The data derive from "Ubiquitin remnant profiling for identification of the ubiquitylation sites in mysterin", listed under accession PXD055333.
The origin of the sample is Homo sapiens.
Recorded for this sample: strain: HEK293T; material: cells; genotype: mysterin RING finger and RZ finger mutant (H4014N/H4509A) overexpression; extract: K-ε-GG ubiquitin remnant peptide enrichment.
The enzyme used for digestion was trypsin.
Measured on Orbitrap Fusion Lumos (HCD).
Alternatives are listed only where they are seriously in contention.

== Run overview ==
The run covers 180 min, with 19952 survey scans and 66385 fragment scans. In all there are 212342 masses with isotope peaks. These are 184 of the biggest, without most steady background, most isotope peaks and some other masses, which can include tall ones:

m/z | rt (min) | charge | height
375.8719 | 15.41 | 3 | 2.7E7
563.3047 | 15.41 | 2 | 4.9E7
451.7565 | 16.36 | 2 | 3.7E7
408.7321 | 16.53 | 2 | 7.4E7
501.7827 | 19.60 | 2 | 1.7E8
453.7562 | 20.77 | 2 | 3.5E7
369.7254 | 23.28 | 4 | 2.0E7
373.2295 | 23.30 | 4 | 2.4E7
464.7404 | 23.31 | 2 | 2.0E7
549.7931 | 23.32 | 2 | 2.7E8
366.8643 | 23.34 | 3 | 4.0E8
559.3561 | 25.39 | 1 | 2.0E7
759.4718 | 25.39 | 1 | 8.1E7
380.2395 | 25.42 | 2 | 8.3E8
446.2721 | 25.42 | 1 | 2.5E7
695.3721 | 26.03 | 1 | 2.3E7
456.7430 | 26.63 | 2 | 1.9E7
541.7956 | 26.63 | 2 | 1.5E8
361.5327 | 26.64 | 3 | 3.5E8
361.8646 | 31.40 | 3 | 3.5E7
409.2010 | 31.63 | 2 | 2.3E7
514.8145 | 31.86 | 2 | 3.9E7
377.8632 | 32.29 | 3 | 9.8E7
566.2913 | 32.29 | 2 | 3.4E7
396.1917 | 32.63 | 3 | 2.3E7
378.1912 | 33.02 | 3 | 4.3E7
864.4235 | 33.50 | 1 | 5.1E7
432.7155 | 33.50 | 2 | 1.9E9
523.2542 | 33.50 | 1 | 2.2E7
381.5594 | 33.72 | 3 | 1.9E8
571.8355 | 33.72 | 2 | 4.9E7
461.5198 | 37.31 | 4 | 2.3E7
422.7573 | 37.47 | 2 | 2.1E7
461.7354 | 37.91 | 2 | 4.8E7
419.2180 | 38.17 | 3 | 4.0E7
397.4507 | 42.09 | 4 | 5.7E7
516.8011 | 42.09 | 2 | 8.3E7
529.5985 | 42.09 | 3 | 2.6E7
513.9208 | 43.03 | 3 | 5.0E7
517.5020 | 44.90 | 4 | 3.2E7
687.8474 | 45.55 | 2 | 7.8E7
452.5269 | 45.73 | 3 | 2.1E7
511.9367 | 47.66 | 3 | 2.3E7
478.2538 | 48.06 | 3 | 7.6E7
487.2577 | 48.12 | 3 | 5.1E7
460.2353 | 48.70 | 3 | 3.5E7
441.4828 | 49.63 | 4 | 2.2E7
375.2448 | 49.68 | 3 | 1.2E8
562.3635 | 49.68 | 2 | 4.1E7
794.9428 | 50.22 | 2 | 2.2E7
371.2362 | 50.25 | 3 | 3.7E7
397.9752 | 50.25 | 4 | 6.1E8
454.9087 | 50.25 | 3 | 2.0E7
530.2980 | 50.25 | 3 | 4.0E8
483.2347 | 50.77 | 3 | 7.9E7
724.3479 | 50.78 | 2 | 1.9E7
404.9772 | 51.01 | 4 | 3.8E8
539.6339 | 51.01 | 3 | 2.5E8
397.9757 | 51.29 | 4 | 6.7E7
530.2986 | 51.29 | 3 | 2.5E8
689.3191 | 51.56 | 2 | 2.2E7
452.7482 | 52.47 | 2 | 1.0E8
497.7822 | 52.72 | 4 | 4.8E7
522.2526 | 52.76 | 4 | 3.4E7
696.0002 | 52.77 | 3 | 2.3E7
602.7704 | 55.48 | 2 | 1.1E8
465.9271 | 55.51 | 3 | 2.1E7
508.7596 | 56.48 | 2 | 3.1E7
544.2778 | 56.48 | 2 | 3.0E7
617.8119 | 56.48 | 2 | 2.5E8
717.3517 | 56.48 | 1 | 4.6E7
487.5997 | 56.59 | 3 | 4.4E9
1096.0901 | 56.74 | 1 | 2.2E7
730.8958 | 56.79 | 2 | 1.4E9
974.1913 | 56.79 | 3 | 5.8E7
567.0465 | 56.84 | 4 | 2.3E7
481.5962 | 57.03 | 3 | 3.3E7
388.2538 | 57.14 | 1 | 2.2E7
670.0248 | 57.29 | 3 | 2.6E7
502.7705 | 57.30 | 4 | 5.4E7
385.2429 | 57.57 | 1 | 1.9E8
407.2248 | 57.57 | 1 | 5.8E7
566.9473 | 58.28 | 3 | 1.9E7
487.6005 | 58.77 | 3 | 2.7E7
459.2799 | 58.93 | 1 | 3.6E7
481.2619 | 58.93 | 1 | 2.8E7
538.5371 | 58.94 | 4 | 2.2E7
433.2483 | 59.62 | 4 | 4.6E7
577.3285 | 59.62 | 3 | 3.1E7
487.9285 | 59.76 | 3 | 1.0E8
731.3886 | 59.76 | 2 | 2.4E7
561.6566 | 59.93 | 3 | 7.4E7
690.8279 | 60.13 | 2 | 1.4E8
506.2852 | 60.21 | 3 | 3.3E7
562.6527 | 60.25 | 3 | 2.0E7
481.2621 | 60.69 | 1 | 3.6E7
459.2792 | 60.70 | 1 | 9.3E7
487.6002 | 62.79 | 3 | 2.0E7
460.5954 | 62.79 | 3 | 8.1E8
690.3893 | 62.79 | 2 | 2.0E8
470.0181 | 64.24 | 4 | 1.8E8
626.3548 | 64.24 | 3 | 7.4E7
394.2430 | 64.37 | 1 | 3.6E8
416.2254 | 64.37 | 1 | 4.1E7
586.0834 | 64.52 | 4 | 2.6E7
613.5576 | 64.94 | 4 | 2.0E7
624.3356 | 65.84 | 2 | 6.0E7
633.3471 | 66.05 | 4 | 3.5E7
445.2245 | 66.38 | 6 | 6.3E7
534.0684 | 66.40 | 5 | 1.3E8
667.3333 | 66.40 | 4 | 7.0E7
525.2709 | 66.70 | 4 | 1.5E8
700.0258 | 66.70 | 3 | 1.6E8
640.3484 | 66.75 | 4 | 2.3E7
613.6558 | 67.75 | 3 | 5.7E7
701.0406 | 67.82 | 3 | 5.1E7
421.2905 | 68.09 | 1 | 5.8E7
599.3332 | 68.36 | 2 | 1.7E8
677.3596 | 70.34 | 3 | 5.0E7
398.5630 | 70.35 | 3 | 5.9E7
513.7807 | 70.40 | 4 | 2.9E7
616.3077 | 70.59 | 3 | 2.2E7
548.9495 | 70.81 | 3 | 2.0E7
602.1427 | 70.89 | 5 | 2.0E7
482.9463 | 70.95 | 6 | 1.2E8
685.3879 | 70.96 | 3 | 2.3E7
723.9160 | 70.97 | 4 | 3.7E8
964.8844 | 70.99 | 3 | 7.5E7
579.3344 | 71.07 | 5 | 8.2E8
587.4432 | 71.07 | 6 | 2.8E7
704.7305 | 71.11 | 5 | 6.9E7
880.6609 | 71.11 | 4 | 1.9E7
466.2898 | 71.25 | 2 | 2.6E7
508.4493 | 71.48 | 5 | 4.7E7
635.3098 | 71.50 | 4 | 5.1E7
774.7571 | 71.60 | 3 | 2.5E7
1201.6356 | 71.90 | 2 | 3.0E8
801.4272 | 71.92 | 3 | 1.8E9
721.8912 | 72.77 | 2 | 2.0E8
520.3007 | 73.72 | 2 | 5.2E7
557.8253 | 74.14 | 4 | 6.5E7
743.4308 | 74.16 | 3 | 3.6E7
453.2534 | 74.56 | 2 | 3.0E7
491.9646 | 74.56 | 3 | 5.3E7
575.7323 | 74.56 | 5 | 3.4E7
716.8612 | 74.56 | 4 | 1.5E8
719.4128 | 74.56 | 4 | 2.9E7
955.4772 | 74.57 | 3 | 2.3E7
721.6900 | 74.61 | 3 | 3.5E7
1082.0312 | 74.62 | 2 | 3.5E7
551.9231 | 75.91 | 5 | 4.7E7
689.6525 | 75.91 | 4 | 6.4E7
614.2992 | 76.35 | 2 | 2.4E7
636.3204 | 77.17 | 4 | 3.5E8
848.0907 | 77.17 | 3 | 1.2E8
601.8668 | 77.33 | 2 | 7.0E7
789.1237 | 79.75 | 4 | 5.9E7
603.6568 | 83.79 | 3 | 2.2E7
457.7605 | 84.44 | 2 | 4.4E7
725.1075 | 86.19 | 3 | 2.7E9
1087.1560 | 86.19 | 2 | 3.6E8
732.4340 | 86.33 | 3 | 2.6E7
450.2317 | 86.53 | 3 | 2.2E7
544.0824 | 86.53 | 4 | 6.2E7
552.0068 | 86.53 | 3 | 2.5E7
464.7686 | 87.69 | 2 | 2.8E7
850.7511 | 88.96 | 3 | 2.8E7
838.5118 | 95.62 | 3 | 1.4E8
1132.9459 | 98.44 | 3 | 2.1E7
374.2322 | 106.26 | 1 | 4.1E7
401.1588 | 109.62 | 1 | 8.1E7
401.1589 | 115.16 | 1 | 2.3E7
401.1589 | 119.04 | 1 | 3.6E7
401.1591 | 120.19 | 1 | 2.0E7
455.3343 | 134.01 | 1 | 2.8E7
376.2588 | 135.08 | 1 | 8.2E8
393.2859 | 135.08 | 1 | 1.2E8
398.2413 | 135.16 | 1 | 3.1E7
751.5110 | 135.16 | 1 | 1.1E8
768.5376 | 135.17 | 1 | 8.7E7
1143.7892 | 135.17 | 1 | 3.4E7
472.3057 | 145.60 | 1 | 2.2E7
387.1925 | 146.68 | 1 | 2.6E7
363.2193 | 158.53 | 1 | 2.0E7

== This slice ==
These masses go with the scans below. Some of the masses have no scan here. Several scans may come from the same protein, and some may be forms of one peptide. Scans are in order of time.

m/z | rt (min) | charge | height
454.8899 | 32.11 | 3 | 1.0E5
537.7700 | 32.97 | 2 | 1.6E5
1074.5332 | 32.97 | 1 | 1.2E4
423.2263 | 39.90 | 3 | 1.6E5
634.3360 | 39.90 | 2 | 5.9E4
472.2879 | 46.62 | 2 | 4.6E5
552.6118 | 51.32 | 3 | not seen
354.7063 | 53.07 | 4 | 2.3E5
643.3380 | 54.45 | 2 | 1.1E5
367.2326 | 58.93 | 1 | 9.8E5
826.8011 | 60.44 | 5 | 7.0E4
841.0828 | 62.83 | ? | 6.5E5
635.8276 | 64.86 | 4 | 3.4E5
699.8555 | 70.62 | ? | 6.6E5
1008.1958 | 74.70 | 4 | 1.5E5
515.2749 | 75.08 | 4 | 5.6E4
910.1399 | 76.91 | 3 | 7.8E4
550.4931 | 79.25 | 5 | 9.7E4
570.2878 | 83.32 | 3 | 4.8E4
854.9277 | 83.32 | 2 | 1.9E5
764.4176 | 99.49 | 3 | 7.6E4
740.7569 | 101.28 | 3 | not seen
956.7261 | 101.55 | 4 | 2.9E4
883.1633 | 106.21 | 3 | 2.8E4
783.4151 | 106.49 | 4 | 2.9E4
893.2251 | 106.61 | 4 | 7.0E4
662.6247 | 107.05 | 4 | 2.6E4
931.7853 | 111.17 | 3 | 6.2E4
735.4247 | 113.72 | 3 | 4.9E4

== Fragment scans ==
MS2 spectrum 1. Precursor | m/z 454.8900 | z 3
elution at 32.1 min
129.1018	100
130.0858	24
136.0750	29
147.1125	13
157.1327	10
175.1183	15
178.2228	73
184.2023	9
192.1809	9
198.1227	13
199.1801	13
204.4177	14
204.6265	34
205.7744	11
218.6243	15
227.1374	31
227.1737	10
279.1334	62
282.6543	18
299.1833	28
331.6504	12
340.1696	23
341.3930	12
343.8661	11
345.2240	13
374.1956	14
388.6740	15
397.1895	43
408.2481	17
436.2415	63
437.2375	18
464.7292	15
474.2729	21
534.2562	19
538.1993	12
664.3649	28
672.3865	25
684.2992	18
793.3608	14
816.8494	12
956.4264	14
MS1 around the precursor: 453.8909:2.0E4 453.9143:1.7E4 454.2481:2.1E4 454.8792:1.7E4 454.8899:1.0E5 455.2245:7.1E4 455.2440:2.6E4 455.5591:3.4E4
Explained peaks: no ion series assigned
Candidate: unknown

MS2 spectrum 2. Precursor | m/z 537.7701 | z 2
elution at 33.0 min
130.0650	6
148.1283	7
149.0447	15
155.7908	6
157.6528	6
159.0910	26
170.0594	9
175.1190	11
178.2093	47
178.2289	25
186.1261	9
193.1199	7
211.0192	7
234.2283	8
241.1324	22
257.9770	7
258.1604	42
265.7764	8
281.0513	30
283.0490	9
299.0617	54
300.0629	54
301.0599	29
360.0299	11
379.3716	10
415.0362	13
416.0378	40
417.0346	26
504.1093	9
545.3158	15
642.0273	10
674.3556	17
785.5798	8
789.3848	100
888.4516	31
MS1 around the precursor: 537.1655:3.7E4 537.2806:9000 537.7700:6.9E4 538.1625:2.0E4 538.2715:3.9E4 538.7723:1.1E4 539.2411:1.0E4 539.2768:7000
Explained peaks: 175.1190 (y1 +R); 545.3158 (y3 +K[+114.0429]Q); 674.3556 (y4 +E); 789.3848 (y5 +D); 888.4516 (y6 +V); 258.1604 (a2); 159.0910 (imm(W))
Candidate: WVDEK[+114.0429]QR
Probability correct: 99%
Source protein: E3 ubiquitin-protein ligase MARCHF5 (MARCHF5, Q9NX47)

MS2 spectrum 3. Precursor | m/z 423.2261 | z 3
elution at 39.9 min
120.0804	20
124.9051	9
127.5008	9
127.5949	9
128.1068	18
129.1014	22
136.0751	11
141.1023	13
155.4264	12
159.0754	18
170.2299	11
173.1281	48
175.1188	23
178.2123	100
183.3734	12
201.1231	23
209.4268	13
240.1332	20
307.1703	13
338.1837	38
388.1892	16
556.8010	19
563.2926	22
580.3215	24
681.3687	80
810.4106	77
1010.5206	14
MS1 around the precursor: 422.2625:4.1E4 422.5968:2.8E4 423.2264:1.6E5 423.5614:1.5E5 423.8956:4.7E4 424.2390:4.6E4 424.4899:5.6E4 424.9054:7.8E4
Explained peaks: 175.1188 (y1 +R); 338.1837 (y2 +Y); 580.3215 (y3 +K[+114.0429]); 681.3687 (y4 +T); 810.4106 (y5 +E); 1010.5206 (y7 +SL); 201.1231 (b2 +VT); 563.2926 (y3-NH3); 240.1332 (b3-H2O); 173.1281 (a2); 159.0754 (int(TG)); 136.0751 (imm(Y))
Candidate: VTGSLETK[+114.0429]YR
Probability correct: 99%
Source protein: Non-selective voltage-gated ion channel VDAC1 (VDAC1, P21796)

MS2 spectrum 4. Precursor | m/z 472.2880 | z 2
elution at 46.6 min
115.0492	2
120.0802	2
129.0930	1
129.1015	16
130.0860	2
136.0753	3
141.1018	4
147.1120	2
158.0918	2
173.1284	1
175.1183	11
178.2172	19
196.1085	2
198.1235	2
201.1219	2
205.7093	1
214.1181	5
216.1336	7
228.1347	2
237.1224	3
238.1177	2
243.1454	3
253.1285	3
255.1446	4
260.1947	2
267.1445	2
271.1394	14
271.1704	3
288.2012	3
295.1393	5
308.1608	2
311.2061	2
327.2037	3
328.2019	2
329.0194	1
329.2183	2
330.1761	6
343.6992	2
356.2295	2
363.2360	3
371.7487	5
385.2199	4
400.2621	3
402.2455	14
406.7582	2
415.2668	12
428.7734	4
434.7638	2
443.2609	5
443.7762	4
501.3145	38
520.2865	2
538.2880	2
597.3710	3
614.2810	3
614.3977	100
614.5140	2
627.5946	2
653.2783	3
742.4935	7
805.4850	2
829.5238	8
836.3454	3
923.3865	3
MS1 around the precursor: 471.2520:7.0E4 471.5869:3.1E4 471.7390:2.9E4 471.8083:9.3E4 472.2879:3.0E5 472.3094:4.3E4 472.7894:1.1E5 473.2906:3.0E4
Explained peaks: no ion series assigned
Candidate: no reliable match

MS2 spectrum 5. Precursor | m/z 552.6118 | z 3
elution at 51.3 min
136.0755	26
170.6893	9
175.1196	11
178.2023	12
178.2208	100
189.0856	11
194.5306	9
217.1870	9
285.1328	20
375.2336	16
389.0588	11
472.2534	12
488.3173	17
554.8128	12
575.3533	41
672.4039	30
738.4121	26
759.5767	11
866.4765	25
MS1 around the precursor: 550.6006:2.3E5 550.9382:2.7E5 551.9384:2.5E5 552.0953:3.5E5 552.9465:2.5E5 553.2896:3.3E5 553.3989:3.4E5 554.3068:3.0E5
Explained peaks: 175.1196 (y1 +R); 375.2336 (y3 +SI); 488.3173 (y4 +L); 575.3533 (y5 +S); 738.4121 (y6 +Y); 866.4765 (y8 +GA); 554.8128 (y9²⁺ +K[+114.0429]); 189.0856 (a2); 472.2534 (int(TK[+114.0429]GA)); 136.0755 (imm(Y))
Candidate: ESETTK[+114.0429]GAYSLSIR
Probability correct: 99%
Source protein: Tyrosine-protein kinase Yes (YES1, P07947) (or a close relative)

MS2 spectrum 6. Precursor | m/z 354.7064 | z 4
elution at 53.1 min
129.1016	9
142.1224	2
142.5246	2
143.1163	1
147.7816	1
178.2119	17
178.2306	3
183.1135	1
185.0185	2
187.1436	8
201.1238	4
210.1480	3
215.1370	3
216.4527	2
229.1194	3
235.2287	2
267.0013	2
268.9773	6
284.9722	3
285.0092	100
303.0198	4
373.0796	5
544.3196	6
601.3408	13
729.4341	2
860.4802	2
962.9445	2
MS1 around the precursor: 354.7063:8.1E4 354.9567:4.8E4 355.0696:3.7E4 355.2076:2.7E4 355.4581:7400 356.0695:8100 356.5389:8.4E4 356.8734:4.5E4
Explained peaks: 601.3408 (y4); 729.4341 (y5 +K); 860.4802 (y6 +M); 215.1370 (b2 +LT); 187.1436 (a2)
Candidate: LTLDLMKPK[+114.0429]SR
Probability correct: 75%
Alternatives: LTLDLMK[+114.0429]PKSR (confidence 15%)
Source protein: Ankyrin repeat domain-containing protein 13A (ANKRD13A, Q8IZ07)

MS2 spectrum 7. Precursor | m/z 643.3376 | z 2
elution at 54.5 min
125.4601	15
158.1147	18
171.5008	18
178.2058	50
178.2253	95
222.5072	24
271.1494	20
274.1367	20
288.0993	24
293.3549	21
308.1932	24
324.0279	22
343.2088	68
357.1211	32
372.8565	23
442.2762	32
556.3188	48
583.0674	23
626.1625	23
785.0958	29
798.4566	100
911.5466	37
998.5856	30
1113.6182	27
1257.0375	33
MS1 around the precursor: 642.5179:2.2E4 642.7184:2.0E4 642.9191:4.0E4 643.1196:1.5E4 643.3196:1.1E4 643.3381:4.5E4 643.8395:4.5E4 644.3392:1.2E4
Explained peaks: 343.2088 (y3 +PAR); 442.2762 (y4 +V); 556.3188 (y5 +N); 798.4566 (y6 +K[+114.0429]); 911.5466 (y7 +I); 288.0993 (b2 +[+42.0106]-MN); 357.1211 (b3-H2O)
Candidate: [+42.0106]-MNSIK[+114.0429]NVPAR
Probability correct: 99%
Source protein: Huntingtin-interacting protein 1-related protein (HIP1R, O75146)

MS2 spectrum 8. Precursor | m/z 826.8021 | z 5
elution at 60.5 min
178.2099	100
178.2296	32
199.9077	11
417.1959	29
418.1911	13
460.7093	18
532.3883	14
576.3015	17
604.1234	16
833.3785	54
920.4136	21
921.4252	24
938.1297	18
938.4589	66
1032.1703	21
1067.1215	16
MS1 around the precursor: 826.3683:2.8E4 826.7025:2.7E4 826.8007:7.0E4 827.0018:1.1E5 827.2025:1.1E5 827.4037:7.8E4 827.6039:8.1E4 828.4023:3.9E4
Explained peaks: 576.3015 (y6); 833.3785 (y8 +PC[+57.0215]); 417.1959 (y8²⁺); 920.4136 (y9 +S); 460.7093 (y9²⁺); 938.1297 (b25³⁺); 921.4252 (y9 13C)
Candidate: SPAIK[+114.0429]YRPENTPEPVSTSVSHYGAEPTTVSPC[+57.0215]PSSSAK
Probability correct: 60%
Alternatives: anything else (confidence 40%)
Source protein: Tyrosine-protein kinase Yes (YES1, P07947), if the peptide is right

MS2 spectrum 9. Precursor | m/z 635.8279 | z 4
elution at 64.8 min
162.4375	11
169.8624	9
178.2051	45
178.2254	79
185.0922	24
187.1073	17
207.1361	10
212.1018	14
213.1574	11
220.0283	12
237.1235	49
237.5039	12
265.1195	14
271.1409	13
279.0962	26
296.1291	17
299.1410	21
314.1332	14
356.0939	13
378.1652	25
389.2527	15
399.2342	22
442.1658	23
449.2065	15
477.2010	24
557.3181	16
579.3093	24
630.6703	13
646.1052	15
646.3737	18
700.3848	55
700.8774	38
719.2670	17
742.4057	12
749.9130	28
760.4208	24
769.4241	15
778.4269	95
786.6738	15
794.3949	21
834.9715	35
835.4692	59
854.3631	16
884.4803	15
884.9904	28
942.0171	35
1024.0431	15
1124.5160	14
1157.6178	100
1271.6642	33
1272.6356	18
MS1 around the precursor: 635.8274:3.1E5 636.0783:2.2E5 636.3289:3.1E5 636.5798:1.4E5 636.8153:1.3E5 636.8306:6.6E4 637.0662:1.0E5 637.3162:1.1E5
Explained peaks: 389.2527 (y2 +K[+114.0429]K); 760.4208 (y5 +EEL); 1271.6642 (y10); 700.3848 (y11²⁺ +K); 749.9130 (y12²⁺ +V); 778.4269 (y13²⁺ +G); 834.9715 (y14²⁺ +L); 942.0171 (y16²⁺ +DV); 742.4057 (y5-H2O); 769.4241 (y13-H2O²⁺); 314.1332 (b3-H2O); 477.2010 (b4-H2O); 854.3631 (b7-H2O); 378.1652 (int(YDV)); 442.1658 (int(YYD)); 835.4692 (y14²⁺ 13C)
Candidate: ETTYYDVLGVKPNATQEELK[+114.0429]K
Probability correct: 35%
Alternatives: ETTYYDVLGVK[+114.0429]PNATQEELKK (confidence 30%); ETTYYDVLGVKPNATQEELKK[+114.0429] (confidence 20%)
Source protein: DnaJ homolog subfamily A member 1 (DNAJA1, P31689)

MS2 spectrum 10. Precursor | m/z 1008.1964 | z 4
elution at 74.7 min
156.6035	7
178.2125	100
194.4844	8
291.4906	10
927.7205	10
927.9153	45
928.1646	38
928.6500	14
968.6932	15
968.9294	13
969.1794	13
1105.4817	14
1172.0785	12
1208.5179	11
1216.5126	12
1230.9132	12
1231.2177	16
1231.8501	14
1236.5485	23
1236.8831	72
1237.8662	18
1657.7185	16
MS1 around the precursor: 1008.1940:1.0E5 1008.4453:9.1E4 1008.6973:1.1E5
Explained peaks: no ion series assigned
Candidate: unidentified

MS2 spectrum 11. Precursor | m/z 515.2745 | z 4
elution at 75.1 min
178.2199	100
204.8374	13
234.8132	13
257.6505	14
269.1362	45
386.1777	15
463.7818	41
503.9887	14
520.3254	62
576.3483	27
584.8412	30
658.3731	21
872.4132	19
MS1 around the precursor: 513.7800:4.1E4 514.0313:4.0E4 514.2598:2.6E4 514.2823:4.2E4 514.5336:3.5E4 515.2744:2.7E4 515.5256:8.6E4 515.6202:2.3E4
Explained peaks: 463.7818 (y8²⁺); 520.3254 (y9²⁺ +I); 584.8412 (y10²⁺ +E); 658.3731 (y11²⁺ +F); 386.1777 (b3 +QWA)
Candidate: QWALEDFEIGRPLGK[+114.0429]GK
Probability correct: 65%
Alternatives: QWALEDFEIGRPLGKGK[+114.0429] (confidence 25%)
Source protein: Aurora kinase A (AURKA, O14965)

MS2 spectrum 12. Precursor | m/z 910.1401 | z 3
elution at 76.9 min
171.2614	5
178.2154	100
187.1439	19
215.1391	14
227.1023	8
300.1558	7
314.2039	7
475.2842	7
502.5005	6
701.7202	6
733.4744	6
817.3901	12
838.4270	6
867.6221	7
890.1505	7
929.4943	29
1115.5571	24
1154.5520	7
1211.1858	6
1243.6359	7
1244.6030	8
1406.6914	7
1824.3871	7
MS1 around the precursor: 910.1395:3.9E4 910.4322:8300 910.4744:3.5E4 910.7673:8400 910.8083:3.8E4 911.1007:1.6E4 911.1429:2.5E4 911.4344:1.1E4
Explained peaks: 475.2842 (y4); 929.4943 (y8); 1115.5571 (y10 +GE); 1243.6359 (y11 +Q); 1406.6914 (y12 +Y); 215.1391 (b2 +TL); 314.2039 (b3 +V); 187.1439 (a2)
Candidate: TLVAQK[+114.0429]IDLPEYQGEPDEISIQK
Probability correct: 90%
Source protein: Inosine triphosphate pyrophosphatase (ITPA, Q9BY32)

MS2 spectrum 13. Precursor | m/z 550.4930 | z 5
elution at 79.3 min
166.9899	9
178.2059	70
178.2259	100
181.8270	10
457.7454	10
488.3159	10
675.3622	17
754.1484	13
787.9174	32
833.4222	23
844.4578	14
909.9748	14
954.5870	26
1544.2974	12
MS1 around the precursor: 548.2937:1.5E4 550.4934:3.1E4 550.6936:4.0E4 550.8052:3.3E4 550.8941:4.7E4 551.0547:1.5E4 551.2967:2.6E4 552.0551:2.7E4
Explained peaks: 488.3159 (y4); 833.4222 (y7 +TDE); 675.3622 (b10²⁺); 787.9174 (b13²⁺ +PAG); 844.4578 (b14²⁺ +L); 457.7454 (y8-H2O²⁺)
Candidate: ISFHLK[+114.0429]HPQFPAGLEVTDEVLEK
Probability correct: 60%
Alternatives: anything else (confidence 40%)
Source protein: Huntingtin-interacting protein 1-related protein (HIP1R, O75146), if the peptide is right

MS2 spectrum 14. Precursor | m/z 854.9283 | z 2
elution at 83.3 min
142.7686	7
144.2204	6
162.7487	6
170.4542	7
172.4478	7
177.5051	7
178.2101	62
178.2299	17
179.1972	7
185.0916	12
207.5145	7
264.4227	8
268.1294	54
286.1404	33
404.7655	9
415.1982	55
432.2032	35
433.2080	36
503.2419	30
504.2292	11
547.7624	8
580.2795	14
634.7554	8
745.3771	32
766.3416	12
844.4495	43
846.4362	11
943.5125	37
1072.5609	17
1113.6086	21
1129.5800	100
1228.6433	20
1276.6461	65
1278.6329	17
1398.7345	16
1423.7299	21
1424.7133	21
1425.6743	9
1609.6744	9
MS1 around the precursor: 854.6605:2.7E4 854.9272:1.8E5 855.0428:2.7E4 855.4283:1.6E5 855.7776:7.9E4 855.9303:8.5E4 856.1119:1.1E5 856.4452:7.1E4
Explained peaks: 432.2032 (y3 +PC[+57.0215]R); 503.2419 (y4 +A); 745.3771 (y5 +K[+114.0429]); 844.4495 (y6 +V); 943.5125 (y7 +V); 1072.5609 (y8 +E); 1129.5800 (y9 +G); 1276.6461 (y10 +F); 1423.7299 (y11 +F); 185.0916 (b2 +[+42.0106]-AA); 286.1404 (b3 +T); 433.2080 (b4 +F); 580.2795 (b5 +F); 766.3416 (b7 +GE); 268.1294 (b3-H2O); 415.1982 (b4-H2O)
Candidate: [+42.0106]-AATFFGEVVK[+114.0429]APC[+57.0215]R
Probability correct: 99%
Source protein: Proteasome assembly chaperone 1 (PSMG1, O95456)

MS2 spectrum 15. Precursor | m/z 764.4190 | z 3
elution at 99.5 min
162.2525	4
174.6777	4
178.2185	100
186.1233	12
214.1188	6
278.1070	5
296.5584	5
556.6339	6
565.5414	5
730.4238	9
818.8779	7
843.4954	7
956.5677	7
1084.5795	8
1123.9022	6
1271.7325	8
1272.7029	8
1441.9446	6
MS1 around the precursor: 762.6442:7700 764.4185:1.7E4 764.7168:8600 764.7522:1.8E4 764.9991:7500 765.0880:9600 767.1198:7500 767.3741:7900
Explained peaks: 730.4238 (y5); 843.4954 (y6 +I); 1271.7325 (y10); 214.1188 (b2 +NV); 186.1233 (a2)
Candidate: NVQFVFDAVTDVIIK[+114.0429]NNLK
Probability correct: 55%
Alternatives: anything else (confidence 45%)
Source protein: Guanine nucleotide-binding protein G(i) subunit alpha-3 (GNAI3, P08754) (or a close relative), if the peptide is right

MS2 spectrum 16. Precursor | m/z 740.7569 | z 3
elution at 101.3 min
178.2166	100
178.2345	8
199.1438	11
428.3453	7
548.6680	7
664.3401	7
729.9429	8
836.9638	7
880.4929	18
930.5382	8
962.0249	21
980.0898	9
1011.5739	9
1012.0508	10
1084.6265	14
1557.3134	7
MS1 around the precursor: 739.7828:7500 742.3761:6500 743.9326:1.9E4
Explained peaks: 880.4929 (y16²⁺); 962.0249 (y17²⁺ +Y); 199.1438 (b2 +VV)
Candidate: VVVYSNTIQSIIAIIRAM[+15.9949]GR
Probability correct: 60%
Alternatives: anything else (confidence 40%)
Source protein: Guanine nucleotide-binding protein G(i) subunit alpha-3 (GNAI3, P08754), if the peptide is right

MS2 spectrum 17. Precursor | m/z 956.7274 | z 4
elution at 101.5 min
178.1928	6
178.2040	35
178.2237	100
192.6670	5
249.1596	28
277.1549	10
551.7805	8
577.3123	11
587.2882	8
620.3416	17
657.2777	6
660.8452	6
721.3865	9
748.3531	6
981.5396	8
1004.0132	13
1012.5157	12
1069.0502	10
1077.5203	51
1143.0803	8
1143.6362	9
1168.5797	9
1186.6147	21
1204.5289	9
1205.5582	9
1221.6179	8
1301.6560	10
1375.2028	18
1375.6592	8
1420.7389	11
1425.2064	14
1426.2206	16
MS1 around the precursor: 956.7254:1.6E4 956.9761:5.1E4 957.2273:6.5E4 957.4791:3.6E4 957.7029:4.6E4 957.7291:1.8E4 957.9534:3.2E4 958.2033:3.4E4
Explained peaks: 620.3416 (y5); 721.3865 (y6 +T); 981.5396 (y8 +FI); 1012.5157 (y17²⁺); 1069.0502 (y18²⁺ +L); 1425.2064 (y24²⁺); 277.1549 (b2 +YI); 748.3531 (b6); 1004.0132 (y17-NH3²⁺); 249.1596 (a2)
Candidate: YIENLDNITFTESFLSSK[+114.0429]DHGGFLFITPTFQK
Probability correct: 90%
Source protein: Zinc finger FYVE domain-containing protein 16 (ZFYVE16, Q7Z3T8)

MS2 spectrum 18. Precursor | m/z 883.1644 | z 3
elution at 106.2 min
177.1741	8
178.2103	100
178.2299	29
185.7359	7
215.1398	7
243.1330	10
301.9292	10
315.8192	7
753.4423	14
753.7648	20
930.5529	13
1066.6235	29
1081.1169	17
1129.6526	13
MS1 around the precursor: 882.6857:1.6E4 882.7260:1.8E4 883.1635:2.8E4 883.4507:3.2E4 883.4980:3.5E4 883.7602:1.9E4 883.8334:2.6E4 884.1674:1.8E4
Explained peaks: 1066.6235 (y9); 930.5529 (y15²⁺); 1081.1169 (y18²⁺ +PGF); 1129.6526 (y19²⁺ +P); 753.4423 (y19³⁺); 243.1330 (b2 +LE); 215.1398 (a2)
Candidate: LEFPPGFPVK[+114.0429]IEIPLFHVLNAR
Probability correct: 60%
Alternatives: anything else (confidence 40%)
Source protein: Ankyrin repeat domain-containing protein 13A (ANKRD13A, Q8IZ07), if the peptide is right

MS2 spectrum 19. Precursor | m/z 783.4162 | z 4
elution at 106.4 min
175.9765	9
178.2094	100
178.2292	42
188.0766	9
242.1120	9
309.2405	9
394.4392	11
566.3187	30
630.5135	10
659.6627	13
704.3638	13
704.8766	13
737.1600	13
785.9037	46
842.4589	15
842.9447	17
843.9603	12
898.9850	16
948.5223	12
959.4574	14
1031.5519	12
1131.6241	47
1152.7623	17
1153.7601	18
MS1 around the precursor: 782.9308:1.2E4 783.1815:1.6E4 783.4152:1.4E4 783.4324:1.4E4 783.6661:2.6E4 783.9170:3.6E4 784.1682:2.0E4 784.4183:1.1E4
Explained peaks: 1131.6241 (y10); 566.3187 (y10²⁺); 704.3638 (y12²⁺ +FE); 785.9037 (y13²⁺ +Y); 898.9850 (y15²⁺ +IL); 948.5223 (y16²⁺ +V); 959.4574 (b10); 242.1120 (b3-H2O)
Candidate: STALANQAAMLYVILYFEPSILHTHQAK
Probability correct: 90%
Source protein: WASH complex subunit 5 (WASHC5, Q12768)

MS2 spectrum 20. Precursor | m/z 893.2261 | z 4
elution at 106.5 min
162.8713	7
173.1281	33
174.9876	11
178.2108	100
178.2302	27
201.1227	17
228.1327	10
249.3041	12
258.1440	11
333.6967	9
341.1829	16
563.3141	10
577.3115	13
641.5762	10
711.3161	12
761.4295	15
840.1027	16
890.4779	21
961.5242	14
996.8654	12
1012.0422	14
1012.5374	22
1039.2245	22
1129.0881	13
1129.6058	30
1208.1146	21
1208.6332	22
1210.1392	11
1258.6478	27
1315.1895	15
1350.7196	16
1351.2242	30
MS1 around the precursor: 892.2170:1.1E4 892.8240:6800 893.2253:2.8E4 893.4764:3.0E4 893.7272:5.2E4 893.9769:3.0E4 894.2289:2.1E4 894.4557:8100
Explained peaks: no ion series assigned
Candidate: no peptide assigned

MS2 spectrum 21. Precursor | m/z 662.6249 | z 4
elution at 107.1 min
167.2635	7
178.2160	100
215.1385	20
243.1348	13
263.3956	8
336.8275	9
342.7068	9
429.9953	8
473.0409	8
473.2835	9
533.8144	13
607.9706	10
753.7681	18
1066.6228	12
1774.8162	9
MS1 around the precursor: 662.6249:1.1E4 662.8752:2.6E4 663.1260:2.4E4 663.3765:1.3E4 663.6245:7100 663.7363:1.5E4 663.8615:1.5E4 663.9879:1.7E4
Explained peaks: 473.2835 (y4); 1066.6228 (y9); 533.8144 (y9²⁺); 243.1348 (b2 +LE); 215.1385 (a2)
Candidate: LEFPPGFPVK[+114.0429]IEIPLFHVLNAR
Probability correct: 60%
Alternatives: anything else (confidence 40%)
Source protein: Ankyrin repeat domain-containing protein 13A (ANKRD13A, Q8IZ07), if the peptide is right

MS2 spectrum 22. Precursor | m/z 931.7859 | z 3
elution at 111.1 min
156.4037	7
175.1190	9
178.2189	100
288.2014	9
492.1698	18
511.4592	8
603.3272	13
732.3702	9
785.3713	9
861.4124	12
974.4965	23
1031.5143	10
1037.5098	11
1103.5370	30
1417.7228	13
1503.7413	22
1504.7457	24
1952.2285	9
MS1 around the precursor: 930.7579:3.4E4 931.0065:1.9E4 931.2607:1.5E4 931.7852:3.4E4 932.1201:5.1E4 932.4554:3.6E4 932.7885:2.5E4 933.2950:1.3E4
Explained peaks: 175.1190 (y1 +R); 288.2014 (y2 +L); 603.3272 (y4 +WE); 732.3702 (y5 +E); 861.4124 (y6 +E); 974.4965 (y7 +L); 1103.5370 (y8 +E); 1503.7413 (y11 +SAK[+114.0429]); 492.1698 (b4); 1504.7457 (y11 13C)
Candidate: FDNDLQLAMELSAK[+114.0429]ELEEWELR
Probability correct: 90%
Source protein: Ankyrin repeat domain-containing protein 13A (ANKRD13A, Q8IZ07)

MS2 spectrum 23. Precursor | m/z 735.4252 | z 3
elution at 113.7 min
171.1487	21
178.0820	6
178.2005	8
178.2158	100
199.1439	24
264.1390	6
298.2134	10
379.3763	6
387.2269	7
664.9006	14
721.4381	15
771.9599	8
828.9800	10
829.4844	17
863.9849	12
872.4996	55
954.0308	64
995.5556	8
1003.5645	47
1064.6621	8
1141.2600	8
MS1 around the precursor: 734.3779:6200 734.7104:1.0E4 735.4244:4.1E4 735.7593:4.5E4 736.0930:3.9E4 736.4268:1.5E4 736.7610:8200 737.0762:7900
Explained peaks: 664.9006 (y12²⁺); 721.4381 (y13²⁺ +I); 771.9599 (y14²⁺ +T); 828.9800 (y15²⁺ +N); 872.4996 (y16²⁺ +S); 954.0308 (y17²⁺ +Y); 1003.5645 (y18²⁺ +V); 199.1439 (b2 +VV); 298.2134 (b3 +V); 863.9849 (y16-NH3²⁺); 171.1487 (a2); 829.4844 (y15²⁺ 13C)
Candidate: VVVYSNTIQSIIAIIRAMGR
Probability correct: 90%
Source protein: Guanine nucleotide-binding protein G(i) subunit alpha-3 (GNAI3, P08754)

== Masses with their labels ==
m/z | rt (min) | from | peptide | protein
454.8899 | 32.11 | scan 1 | unknown | -
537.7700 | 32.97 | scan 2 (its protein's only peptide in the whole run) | WVDEK[+114.0429]QR | MARCHF5 (rests on one peptide)
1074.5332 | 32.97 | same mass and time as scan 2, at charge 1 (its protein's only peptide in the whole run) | WVDEK[+114.0429]QR | MARCHF5 (rests on one peptide)
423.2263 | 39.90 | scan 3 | VTGSLETK[+114.0429]YR | VDAC1
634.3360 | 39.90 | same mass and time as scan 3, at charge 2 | VTGSLETK[+114.0429]YR | VDAC1
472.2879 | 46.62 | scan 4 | unknown | -
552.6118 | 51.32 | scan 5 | ESETTK[+114.0429]GAYSLSIR | YES1 (or a close relative)
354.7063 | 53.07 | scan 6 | LTLDLMKPK[+114.0429]SR (site uncertain) | ANKRD13A
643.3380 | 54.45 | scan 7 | [+42.0106]-MNSIK[+114.0429]NVPAR | HIP1R
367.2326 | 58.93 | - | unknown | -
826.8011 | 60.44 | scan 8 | SPAIK[+114.0429]YRPENTPEPVSTSVSHYGAEPTTVSPC[+57.0215]PSSSAK (uncertain) | YES1, if the peptide is right
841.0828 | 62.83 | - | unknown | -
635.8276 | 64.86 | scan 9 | ETTYYDVLGVKPNATQEELK[+114.0429]K (site uncertain) | DNAJA1
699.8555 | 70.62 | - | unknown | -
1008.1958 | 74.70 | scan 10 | unknown | -
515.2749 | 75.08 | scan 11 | QWALEDFEIGRPLGK[+114.0429]GK (site uncertain) | AURKA
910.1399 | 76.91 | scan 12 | TLVAQK[+114.0429]IDLPEYQGEPDEISIQK | ITPA
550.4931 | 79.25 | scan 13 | ISFHLK[+114.0429]HPQFPAGLEVTDEVLEK (uncertain) | HIP1R, if the peptide is right
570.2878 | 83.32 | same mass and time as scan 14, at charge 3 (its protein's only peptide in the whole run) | [+42.0106]-AATFFGEVVK[+114.0429]APC[+57.0215]R | PSMG1 (rests on one peptide)
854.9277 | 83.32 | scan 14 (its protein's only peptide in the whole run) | [+42.0106]-AATFFGEVVK[+114.0429]APC[+57.0215]R | PSMG1 (rests on one peptide)
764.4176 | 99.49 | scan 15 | NVQFVFDAVTDVIIK[+114.0429]NNLK (uncertain) | GNAI3 (or a close relative), if the peptide is right
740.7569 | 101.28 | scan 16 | VVVYSNTIQSIIAIIRAM[+15.9949]GR (uncertain) | GNAI3, if the peptide is right
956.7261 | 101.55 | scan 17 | YIENLDNITFTESFLSSK[+114.0429]DHGGFLFITPTFQK | ZFYVE16
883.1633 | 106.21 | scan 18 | LEFPPGFPVK[+114.0429]IEIPLFHVLNAR (uncertain) | ANKRD13A, if the peptide is right
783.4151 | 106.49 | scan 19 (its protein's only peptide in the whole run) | STALANQAAMLYVILYFEPSILHTHQAK | WASHC5 (rests on one peptide)
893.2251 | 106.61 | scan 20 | unknown | -
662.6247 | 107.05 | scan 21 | LEFPPGFPVK[+114.0429]IEIPLFHVLNAR (uncertain) | ANKRD13A, if the peptide is right
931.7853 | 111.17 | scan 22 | FDNDLQLAMELSAK[+114.0429]ELEEWELR | ANKRD13A
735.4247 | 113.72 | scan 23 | VVVYSNTIQSIIAIIRAMGR | GNAI3

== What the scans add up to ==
- Scans 6 and 22: 2 peptides of Ankyrin repeat domain-containing protein 13A (ANKRD13A, Q8IZ07). These scans cover residues 211-221 and 550-571 of its 590 residues. Scans 18 and 21 may belong here too.